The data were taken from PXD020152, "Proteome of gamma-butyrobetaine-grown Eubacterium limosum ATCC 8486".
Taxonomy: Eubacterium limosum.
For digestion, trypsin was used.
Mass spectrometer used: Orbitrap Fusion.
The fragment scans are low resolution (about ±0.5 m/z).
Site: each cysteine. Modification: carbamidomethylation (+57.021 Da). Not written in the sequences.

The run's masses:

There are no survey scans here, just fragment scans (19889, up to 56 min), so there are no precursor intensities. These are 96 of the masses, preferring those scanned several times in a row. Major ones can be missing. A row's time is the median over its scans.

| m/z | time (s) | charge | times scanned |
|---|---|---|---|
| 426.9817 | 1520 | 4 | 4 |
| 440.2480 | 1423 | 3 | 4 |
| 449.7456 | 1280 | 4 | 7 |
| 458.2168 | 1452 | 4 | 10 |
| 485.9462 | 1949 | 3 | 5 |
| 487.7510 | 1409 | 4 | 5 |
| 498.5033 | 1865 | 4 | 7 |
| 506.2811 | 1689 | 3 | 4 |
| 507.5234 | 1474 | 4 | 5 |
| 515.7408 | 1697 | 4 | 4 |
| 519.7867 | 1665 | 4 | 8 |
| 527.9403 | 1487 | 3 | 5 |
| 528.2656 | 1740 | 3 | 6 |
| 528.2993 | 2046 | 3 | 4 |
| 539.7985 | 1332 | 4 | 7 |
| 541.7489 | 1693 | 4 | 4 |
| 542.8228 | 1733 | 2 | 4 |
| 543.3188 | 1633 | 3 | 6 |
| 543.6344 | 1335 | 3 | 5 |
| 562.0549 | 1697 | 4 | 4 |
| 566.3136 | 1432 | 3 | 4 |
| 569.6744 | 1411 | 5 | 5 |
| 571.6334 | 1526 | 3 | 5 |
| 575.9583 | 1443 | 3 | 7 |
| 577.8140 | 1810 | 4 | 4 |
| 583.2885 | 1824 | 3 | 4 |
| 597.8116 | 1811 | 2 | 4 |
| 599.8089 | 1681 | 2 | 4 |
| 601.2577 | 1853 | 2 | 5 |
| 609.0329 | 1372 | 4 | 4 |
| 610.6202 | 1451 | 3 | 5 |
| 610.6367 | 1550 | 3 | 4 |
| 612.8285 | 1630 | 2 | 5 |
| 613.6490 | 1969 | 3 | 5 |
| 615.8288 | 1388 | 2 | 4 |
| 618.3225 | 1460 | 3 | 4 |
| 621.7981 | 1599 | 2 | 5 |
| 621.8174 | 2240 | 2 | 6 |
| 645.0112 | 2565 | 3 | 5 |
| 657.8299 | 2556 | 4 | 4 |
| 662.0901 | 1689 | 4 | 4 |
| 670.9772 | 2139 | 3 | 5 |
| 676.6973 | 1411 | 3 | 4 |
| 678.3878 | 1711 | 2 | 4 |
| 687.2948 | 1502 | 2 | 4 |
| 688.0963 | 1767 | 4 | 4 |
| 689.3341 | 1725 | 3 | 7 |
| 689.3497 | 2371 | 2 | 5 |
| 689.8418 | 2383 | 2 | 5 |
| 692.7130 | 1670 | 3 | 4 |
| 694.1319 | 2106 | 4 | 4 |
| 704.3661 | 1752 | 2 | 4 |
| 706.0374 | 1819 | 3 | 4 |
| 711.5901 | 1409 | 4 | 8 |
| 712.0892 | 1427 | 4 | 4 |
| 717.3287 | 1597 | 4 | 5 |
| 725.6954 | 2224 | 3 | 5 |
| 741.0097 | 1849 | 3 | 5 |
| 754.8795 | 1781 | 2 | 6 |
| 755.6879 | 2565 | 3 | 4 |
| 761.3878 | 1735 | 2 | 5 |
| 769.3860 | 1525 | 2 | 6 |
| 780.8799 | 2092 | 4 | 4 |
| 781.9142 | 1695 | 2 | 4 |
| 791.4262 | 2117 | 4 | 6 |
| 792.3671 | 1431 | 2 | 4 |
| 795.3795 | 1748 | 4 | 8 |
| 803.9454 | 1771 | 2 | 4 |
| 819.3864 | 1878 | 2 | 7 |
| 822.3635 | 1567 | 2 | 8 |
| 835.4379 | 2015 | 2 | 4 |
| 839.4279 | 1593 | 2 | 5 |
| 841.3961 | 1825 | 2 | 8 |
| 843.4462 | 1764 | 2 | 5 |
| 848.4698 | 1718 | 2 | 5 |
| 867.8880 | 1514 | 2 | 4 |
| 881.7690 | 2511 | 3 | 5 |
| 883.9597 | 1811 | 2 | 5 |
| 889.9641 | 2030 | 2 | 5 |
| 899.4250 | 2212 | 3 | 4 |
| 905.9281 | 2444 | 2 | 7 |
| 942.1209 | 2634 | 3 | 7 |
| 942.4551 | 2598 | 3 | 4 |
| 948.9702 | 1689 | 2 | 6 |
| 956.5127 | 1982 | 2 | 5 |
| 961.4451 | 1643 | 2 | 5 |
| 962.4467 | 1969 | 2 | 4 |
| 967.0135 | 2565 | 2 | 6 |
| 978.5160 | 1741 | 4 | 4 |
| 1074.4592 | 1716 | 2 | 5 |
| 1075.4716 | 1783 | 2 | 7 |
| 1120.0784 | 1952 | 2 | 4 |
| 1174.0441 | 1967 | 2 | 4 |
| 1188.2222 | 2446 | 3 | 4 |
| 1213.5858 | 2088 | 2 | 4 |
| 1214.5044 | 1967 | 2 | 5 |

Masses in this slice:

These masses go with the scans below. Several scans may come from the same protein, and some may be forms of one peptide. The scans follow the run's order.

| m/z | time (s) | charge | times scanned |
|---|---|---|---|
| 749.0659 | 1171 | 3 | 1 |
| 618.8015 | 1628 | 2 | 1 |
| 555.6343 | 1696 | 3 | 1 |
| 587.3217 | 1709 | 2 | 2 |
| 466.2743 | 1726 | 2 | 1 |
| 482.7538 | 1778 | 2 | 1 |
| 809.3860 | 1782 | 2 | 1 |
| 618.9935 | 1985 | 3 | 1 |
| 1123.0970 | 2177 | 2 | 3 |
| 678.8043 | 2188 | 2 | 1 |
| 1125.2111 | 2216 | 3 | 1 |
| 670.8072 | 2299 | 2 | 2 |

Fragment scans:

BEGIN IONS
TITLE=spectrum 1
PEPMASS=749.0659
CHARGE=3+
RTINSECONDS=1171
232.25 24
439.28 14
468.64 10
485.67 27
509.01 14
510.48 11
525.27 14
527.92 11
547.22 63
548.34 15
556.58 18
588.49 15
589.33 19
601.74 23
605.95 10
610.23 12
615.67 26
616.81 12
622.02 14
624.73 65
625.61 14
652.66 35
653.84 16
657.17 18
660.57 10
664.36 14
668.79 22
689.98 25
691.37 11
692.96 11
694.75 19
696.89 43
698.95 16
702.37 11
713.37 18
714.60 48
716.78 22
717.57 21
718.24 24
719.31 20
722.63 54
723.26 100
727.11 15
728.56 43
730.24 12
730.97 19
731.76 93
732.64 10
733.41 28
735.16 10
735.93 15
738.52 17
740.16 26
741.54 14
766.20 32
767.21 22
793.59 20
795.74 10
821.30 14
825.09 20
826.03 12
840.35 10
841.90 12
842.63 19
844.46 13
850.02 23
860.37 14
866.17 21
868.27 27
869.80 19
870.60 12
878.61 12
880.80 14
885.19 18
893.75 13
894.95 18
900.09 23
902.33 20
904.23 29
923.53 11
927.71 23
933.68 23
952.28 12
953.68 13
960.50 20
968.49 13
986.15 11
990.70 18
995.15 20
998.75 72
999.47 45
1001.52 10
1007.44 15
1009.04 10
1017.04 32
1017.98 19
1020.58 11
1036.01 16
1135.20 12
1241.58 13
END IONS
Peptide candidates:
1. IVIIAGFQGVNENDDITTLGR (99%)
Fragment assignments:
232.25 → y2
439.28 → b4
510.48 → b5
547.22 → y5
548.34 → y5+i
624.73 → y11^2
660.57 → y6
702.37 → y13^2
714.60 → b7
735.93 → b14^2
766.20 → y14^2
793.59 → b15^2
840.35 → y15^2
842.63 → b8
850.02 → b16^2
904.23 → y17^2
960.50 → y18^2
998.75 → b10
1017.04 → y19^2

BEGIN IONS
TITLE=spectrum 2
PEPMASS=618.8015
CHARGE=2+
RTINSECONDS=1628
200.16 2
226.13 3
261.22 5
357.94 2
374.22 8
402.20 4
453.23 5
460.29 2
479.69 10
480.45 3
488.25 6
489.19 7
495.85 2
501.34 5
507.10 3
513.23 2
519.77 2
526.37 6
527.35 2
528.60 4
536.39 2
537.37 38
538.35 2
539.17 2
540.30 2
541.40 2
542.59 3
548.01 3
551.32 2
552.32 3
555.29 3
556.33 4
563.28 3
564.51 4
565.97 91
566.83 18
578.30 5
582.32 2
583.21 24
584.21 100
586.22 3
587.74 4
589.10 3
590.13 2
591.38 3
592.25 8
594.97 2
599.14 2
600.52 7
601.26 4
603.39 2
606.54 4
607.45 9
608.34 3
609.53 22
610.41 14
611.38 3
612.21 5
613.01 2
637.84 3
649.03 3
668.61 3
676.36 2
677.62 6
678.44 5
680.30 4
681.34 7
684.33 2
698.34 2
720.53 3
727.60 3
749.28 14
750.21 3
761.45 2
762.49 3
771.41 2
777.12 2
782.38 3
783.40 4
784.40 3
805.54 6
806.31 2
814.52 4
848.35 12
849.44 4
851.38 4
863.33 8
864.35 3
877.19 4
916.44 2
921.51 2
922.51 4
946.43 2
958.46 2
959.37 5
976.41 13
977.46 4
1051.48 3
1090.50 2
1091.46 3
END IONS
Peptide candidates:
1. YPQVEMDINK (99%)
Fragment assignments:
374.22 → y3
460.29 → a4
479.69 → y8-18^2
488.25 → b4
489.19 → y4
537.37 → y9^2
609.53 → precursor-18^2
749.28 → y6
750.21 → y6+i
848.35 → y7
849.44 → y7+i
863.33 → b7
864.35 → b7+i
976.41 → y8 or b8
1090.50 → b9

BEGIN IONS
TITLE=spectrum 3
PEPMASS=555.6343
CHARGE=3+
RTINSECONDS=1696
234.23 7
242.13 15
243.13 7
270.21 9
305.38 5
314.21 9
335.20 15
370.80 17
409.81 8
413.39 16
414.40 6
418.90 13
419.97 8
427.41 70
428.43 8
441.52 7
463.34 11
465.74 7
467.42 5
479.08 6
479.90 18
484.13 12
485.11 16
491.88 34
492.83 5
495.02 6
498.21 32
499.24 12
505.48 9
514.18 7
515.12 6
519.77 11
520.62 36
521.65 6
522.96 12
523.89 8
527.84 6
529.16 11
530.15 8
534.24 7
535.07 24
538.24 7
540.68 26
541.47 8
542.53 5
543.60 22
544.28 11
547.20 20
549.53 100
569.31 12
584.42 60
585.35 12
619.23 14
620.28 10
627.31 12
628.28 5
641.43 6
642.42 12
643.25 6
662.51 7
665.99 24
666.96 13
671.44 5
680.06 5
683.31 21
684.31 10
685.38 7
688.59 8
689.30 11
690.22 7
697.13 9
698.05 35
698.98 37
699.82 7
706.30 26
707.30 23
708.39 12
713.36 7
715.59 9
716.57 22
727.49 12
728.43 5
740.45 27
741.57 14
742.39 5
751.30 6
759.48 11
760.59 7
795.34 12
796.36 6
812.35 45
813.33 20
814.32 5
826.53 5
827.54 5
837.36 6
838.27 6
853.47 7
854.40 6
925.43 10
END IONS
Peptide candidates:
1. KQELQLLENAYTSK (99%)
Fragment assignments:
234.23 → y2
314.21 → b5^2
335.20 → y3
370.80 → b6^2
427.41 → b7^2
463.34 → y8^2
491.88 → b8^2
498.21 → y4
519.77 → y9^2
569.31 → y5
584.42 → b10^2
627.31 → b5
628.28 → b5+i
665.99 → b11^2
683.31 → y6
684.31 → y6+i
716.57 → b12^2
740.45 → b6
741.57 → b6+i
812.35 → y7
813.33 → y7+i
853.47 → b7
925.43 → y8

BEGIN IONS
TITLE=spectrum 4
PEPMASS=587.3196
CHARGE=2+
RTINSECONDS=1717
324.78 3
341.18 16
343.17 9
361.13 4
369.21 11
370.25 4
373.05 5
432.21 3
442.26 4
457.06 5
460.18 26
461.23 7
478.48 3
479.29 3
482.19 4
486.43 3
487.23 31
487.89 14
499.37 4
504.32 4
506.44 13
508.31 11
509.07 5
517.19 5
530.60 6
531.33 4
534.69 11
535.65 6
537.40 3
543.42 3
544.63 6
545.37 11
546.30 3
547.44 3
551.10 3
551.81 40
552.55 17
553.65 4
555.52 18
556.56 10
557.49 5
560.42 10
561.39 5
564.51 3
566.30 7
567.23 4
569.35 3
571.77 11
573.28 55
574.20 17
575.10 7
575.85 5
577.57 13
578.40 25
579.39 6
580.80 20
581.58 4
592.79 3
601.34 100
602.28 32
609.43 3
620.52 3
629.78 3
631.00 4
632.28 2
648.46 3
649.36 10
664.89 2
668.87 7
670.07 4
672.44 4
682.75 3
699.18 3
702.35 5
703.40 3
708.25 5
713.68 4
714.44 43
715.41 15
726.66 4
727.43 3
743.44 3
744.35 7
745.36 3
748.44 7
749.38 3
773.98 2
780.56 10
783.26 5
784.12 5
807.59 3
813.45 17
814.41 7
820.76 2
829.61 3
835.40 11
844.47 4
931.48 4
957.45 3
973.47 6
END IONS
Peptide candidates:
1. ISCVIPSELR (99%)
Fragment assignments:
343.17 → b3-18
361.13 → b3
432.21 → a4
442.26 → b4-18
460.18 → b4
461.23 → b4+i
487.23 → y8^2 or y4-17
504.32 → y4
573.28 → b5
574.20 → b5+i
578.40 → precursor-18^2
601.34 → y5
602.28 → y5+i
714.44 → y6
715.41 → y6+i
813.45 → y7
814.41 → y7+i
973.47 → y8

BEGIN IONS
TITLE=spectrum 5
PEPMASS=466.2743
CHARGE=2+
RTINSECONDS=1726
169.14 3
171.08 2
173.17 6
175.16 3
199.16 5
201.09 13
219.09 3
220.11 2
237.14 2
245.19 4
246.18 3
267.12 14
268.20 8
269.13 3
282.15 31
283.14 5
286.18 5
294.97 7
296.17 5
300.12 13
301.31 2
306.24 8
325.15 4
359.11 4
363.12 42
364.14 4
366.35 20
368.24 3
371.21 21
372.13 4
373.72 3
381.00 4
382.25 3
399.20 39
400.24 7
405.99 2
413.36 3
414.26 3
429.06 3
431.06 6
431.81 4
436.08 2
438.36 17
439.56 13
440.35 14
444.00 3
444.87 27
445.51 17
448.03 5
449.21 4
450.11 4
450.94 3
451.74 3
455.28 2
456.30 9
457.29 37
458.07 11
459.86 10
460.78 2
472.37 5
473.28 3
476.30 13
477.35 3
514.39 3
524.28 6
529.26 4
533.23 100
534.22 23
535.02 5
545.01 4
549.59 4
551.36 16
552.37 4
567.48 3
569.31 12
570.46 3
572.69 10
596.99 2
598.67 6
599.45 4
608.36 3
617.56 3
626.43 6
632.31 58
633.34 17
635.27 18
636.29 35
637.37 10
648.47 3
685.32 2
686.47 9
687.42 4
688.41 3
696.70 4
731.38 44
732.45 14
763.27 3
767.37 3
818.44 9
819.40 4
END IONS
Peptide candidates:
1. LSVVGIGMR (99%)
Fragment assignments:
173.17 → a2
175.16 → y1
201.09 → b2
267.12 → y5^2
282.15 → b3-18
300.12 → b3
363.12 → y3
364.14 → y3+i
366.35 → y7^2
371.21 → a4
399.20 → b4
400.24 → b4+i
456.30 → b5
457.29 → precursor-18^2
476.30 → y4
477.35 → y4+i
533.23 → y5
534.22 → y5+i
551.36 → b6-18
552.37 → b6-18+i
569.31 → b6
570.46 → b6+i
608.36 → b7-18
626.43 → b7
632.31 → y6
633.34 → y6+i
731.38 → y7
732.45 → y7+i
818.44 → y8
819.40 → y8+i

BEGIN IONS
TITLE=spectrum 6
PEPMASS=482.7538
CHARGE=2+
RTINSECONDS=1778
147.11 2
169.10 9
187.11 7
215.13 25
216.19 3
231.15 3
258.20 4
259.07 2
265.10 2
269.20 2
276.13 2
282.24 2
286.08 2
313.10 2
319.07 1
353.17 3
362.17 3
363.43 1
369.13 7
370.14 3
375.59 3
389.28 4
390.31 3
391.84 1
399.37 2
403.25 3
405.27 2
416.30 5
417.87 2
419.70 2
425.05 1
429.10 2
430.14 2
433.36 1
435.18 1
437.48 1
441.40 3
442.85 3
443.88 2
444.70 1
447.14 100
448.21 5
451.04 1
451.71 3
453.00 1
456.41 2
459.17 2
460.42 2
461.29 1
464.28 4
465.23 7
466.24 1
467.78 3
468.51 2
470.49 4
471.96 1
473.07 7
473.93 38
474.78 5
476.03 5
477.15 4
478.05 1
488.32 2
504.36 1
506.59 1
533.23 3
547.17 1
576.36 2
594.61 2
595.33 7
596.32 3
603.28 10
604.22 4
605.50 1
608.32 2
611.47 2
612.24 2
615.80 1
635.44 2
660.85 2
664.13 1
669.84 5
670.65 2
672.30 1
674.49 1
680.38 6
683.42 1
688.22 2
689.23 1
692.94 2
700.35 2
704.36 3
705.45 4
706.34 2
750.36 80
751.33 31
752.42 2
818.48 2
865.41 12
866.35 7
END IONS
Peptide candidates:
1. VDFDVLEK (99%)
Fragment assignments:
187.11 → a2
215.13 → b2
258.20 → y2-18
362.17 → b3
389.28 → y3
473.93 → precursor-18^2
603.28 → y5
604.22 → y5+i
750.36 → y6
751.33 → y6+i
865.41 → y7
866.35 → y7+i

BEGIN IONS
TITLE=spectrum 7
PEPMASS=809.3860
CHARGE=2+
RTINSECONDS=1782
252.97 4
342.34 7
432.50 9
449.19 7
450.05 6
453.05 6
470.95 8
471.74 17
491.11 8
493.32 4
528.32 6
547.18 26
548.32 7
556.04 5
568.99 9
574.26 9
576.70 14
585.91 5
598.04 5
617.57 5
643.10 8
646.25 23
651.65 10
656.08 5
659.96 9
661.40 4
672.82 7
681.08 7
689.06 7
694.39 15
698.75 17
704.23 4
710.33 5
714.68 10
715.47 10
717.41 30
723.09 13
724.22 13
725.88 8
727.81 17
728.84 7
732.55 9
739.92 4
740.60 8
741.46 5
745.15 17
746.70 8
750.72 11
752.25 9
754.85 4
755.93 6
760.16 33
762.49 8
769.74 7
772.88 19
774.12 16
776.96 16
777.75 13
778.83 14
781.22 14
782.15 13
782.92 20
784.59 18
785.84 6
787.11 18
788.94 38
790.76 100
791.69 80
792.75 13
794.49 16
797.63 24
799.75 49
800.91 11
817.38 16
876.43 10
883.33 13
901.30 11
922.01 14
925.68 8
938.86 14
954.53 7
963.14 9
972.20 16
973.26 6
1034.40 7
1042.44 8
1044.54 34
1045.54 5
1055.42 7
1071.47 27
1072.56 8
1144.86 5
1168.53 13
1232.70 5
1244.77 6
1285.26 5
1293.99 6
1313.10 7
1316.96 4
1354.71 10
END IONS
Peptide candidates:
1. N[Deamidated]EETVDIVAVDEQR (98%)
Fragment assignments:
547.18 → y4
548.32 → y4+i
574.26 → b5
646.25 → y5
717.41 → y6
883.33 → b8-18
901.30 → b8
954.53 → b9-18
1044.54 → y9
1045.54 → y9+i
1071.47 → b10
1072.56 → b10+i
1168.53 → b11-18

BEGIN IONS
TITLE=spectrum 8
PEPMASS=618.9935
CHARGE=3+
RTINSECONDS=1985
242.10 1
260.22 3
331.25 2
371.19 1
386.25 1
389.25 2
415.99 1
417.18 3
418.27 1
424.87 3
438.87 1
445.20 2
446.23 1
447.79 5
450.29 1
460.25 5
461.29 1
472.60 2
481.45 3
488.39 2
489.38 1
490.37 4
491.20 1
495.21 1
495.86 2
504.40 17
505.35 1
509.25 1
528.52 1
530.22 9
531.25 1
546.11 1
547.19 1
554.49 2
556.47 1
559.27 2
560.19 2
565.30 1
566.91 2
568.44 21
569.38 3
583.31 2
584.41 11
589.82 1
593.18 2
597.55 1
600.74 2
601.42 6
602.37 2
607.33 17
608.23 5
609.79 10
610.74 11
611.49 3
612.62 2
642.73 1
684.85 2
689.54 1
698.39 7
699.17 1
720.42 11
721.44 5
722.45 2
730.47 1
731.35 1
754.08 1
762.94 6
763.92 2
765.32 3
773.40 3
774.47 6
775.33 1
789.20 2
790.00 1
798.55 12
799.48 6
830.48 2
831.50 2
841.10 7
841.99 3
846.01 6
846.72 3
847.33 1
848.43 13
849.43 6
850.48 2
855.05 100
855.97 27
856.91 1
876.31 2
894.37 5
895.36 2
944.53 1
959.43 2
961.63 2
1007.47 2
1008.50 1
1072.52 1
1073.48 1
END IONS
Peptide candidates:
1. EHLEAGQELQIFEAIK (99%)
Fragment assignments:
260.22 → y2
424.87 → y7^2
447.79 → b8^2
460.25 → y4
461.29 → y4+i
481.45 → y8^2
504.40 → b9^2
568.44 → b10^2
607.33 → y5
608.23 → y5+i
609.79 → y10^2
698.39 → b12^2
720.42 → y6
721.44 → y6+i
762.94 → b13^2
765.32 → b7
798.55 → b14^2
830.48 → y7-18
848.43 → y7
849.43 → y7+i
855.05 → b15^2
894.37 → b8
895.36 → b8+i
1007.47 → b9
1008.50 → b9+i

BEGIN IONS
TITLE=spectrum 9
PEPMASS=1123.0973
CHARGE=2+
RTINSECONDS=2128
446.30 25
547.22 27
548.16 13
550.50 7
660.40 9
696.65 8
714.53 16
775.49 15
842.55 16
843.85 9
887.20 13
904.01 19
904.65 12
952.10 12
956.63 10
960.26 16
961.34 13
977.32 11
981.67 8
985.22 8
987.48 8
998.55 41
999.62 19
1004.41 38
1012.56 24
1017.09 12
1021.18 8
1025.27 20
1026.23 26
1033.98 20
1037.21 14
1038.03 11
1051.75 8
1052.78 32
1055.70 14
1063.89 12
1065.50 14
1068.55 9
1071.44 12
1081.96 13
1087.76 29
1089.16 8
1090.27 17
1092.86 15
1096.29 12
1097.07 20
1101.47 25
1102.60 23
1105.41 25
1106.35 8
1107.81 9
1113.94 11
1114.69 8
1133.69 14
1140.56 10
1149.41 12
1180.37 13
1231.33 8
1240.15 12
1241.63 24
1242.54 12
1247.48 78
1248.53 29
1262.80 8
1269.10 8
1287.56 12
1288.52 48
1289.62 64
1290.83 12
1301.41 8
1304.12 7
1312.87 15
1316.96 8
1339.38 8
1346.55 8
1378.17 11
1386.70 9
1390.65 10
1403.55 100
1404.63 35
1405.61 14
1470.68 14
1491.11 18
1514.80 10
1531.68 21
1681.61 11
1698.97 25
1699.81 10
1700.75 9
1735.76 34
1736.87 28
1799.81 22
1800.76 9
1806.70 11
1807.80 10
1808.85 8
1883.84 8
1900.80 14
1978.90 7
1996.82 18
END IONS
Same neutral mass as scan 1, in a different charge state, but 16 min later. Recurring here: scan 1's b7, b8, b10, y5, y6, y17^2 and y19^2.
Peptide candidates:
1. IVIIAGFQGVNENDDITTLGR (99%)
Fragment assignments:
446.30 → y4
547.22 → y5
548.16 → y5+i
660.40 → y6
714.53 → b7
775.49 → y7
842.55 → b8
904.01 → y17^2
987.48 → y9-17
998.55 → b10
999.62 → b10+i
1004.41 → y9
1017.09 → y19^2
1113.94 → precursor-18^2
1241.63 → b12
1242.54 → b12+i
1247.48 → y11
1248.53 → y11+i
1346.55 → y12
1403.55 → y13
1404.63 → y13+i
1470.68 → b14
1531.68 → y14
1735.76 → y16
1736.87 → y16+i
1799.81 → b17
1800.76 → b17+i
1806.70 → y17
1807.80 → y17+i
1883.84 → b18-17
1900.80 → b18

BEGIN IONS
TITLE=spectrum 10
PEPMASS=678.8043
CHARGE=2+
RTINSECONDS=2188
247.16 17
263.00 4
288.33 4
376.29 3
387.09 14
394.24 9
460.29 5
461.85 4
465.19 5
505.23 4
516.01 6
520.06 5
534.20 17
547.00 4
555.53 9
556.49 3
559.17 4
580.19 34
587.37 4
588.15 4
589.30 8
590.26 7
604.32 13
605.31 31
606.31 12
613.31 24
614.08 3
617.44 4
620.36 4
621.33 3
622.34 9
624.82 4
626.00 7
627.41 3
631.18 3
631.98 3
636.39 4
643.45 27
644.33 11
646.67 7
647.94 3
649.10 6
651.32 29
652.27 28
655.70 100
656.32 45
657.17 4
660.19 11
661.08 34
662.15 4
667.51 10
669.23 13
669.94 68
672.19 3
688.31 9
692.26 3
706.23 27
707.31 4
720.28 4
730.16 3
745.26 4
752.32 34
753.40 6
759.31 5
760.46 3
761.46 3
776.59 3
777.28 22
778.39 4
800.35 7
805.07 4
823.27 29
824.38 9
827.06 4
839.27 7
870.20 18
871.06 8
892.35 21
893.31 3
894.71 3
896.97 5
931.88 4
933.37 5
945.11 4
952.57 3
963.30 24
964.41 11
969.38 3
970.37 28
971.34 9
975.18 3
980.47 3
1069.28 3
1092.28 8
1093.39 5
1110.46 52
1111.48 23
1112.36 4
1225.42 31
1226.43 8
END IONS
Peptide candidates:
1. DTAVM[Oxidation]ATADAFDL (95%)
Fragment assignments:
247.16 → y2
387.09 → b4
394.24 → y3
465.19 → y4
534.20 → b5
580.19 → y5
605.31 → b6
606.31 → b6+i
651.32 → y6
669.94 → precursor-18^2
688.31 → b7-18
706.23 → b7
707.31 → b7+i
752.32 → y7
753.40 → y7+i
759.31 → b8-18
760.46 → b8-18+i
777.28 → b8
778.39 → b8+i
823.27 → y8
824.38 → y8+i
892.35 → b9
893.31 → b9+i
963.30 → b10
964.41 → b10+i
970.37 → y9
971.34 → y9+i
1110.46 → b11
1111.48 → b11+i
1225.42 → b12
1226.43 → b12+i

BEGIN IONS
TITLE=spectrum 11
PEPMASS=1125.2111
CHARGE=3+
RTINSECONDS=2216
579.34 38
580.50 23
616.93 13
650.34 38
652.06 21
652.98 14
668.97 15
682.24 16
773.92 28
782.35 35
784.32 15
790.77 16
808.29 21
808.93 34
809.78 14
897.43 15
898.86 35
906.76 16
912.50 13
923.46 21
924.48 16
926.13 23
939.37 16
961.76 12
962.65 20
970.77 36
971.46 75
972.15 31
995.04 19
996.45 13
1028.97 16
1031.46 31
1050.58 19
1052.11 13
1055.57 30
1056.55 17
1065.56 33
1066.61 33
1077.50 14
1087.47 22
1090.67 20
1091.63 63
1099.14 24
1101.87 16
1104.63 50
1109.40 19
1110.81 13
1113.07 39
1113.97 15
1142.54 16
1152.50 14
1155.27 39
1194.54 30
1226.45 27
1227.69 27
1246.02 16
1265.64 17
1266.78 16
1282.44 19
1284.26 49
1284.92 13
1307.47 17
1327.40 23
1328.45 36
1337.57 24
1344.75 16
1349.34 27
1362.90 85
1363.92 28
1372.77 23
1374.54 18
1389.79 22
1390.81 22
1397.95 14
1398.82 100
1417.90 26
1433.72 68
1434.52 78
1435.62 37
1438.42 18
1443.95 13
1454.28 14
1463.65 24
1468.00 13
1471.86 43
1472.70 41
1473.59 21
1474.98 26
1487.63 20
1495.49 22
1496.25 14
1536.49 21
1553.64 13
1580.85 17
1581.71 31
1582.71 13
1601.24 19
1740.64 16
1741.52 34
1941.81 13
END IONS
Peptide candidates:
1. QARPEDLPSIAALEAACFPAAEAADSAAFEQR (99%)
Fragment assignments:
579.34 → y4
650.34 → y5
668.97 → y13^2
897.43 → b17^2 or y17-18^2
906.76 → y17^2
923.46 → y8
971.46 → b18^2
1065.56 → y10
1090.67 → b21^2 or b10-17
1155.27 → b22^2
1194.54 → y11
1226.45 → b24^2
1265.64 → y12
1266.78 → y12+i
1327.40 → b26^2
1344.75 → b13-18
1362.90 → b27^2 or b13
1433.72 → y14
1471.86 → b29^2
1536.49 → b30^2
1580.85 → y15

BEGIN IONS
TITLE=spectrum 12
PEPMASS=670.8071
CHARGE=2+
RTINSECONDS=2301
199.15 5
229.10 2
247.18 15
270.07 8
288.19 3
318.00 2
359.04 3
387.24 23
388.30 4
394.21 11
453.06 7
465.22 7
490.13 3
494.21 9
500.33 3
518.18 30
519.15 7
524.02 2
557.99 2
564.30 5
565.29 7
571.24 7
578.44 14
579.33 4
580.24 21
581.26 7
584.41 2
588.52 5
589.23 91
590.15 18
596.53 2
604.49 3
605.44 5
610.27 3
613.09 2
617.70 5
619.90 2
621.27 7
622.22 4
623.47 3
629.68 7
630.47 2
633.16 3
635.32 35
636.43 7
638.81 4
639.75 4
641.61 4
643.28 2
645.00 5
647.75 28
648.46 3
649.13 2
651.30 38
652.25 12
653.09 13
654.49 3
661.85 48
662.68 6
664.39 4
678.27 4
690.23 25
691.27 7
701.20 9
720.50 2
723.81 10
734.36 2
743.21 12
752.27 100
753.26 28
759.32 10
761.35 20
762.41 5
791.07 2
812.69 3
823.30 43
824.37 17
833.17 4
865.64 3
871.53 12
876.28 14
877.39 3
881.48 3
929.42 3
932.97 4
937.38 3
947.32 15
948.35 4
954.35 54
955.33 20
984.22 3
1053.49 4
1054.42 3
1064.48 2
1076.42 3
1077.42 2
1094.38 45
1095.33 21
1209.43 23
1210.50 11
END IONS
Compared with scan 10, the neutral mass is about 15.99 Da lighter. Recurring here: that scan's b4, y2, y3, y4, y5, y6, y7 and y8. Moved by the same mass: scan 10's b5 to 518.18, b6 to 589.23, b7 to 690.23, b8 to 761.35, b9 to 876.28.
Peptide candidates:
1. DTAVMATADAFDL (99%)
Fragment assignments:
229.10 → y2-18
247.18 → y2
270.07 → b3-18
288.19 → b3
359.04 → a4
387.24 → b4
388.30 → b4+i
394.21 → y3
465.22 → y4
490.13 → a5
518.18 → b5
519.15 → b5+i
571.24 → b6-18
580.24 → y5
581.26 → y5+i
589.23 → b6
590.15 → b6+i
633.16 → y6-18
651.30 → y6
652.25 → y6+i
661.85 → precursor-18^2
690.23 → b7
691.27 → b7+i
734.36 → y7-18
743.21 → b8-18
752.27 → y7
753.26 → y7+i
761.35 → b8
762.41 → b8+i
823.30 → y8
824.37 → y8+i
876.28 → b9
877.39 → b9+i
929.42 → b10-18
947.32 → b10
948.35 → b10+i
954.35 → y9
955.33 → y9+i
1053.49 → y10
1054.42 → y10+i
1076.42 → b11-18
1077.42 → b11-18+i
1094.38 → b11
1095.33 → b11+i
1209.43 → b12
1210.50 → b12+i

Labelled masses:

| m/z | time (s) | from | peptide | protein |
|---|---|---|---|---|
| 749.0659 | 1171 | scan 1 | IVIIAGFQGVNENDDITTLGR | Aspartokinase (A0AAC9QU20) |
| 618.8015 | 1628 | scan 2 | YPQVEMDINK | Aspartokinase (A0AAC9QU20) |
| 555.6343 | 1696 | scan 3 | KQELQLLENAYTSK | ATP-binding protein (A0ABT5UKL0) |
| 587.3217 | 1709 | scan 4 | ISCVIPSELR | Aspartokinase (A0AAC9QU20) |
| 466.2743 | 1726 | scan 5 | LSVVGIGMR | Aspartokinase (A0AAC9QU20) |
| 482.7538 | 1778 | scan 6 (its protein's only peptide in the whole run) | VDFDVLEK | TetR family transcriptional regulator (A0AAC9W106) (rests on one peptide) |
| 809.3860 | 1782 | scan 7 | N[Deamidated]EETVDIVAVDEQR | ATP-binding protein (A0ABT5UKL0) |
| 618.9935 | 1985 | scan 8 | EHLEAGQELQIFEAIK | ATP-binding protein (A0ABT5UKL0) |
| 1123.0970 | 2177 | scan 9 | IVIIAGFQGVNENDDITTLGR | Aspartokinase (A0AAC9QU20) |
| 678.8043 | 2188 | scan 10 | DTAVM[Oxidation]ATADAFDL | Aspartokinase (A0AAC9QU20) |
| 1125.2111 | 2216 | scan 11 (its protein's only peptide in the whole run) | QARPEDLPSIAALEAACFPAAEAADSAAFEQR | GNAT family N-acetyltransferase (A0ABT5ULR0) (rests on one peptide) |
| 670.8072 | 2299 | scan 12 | DTAVMATADAFDL | Aspartokinase (A0AAC9QU20) |

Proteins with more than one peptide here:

- Scans 1, 2, 4, 5, 9, 10 and 12: 5 peptides of Aspartokinase (B2M23_10340, A0AAC9QU20). These scans cover residues 130-150, 330-339, 344-352 and 382-404 of its 404 residues.
- Scans 3, 7 and 8: 3 peptides of ATP-binding protein (PTZ04_01890, A0ABT5UKL0). These scans cover residues 8-21, 327-342 and 384-397 of its 474 residues.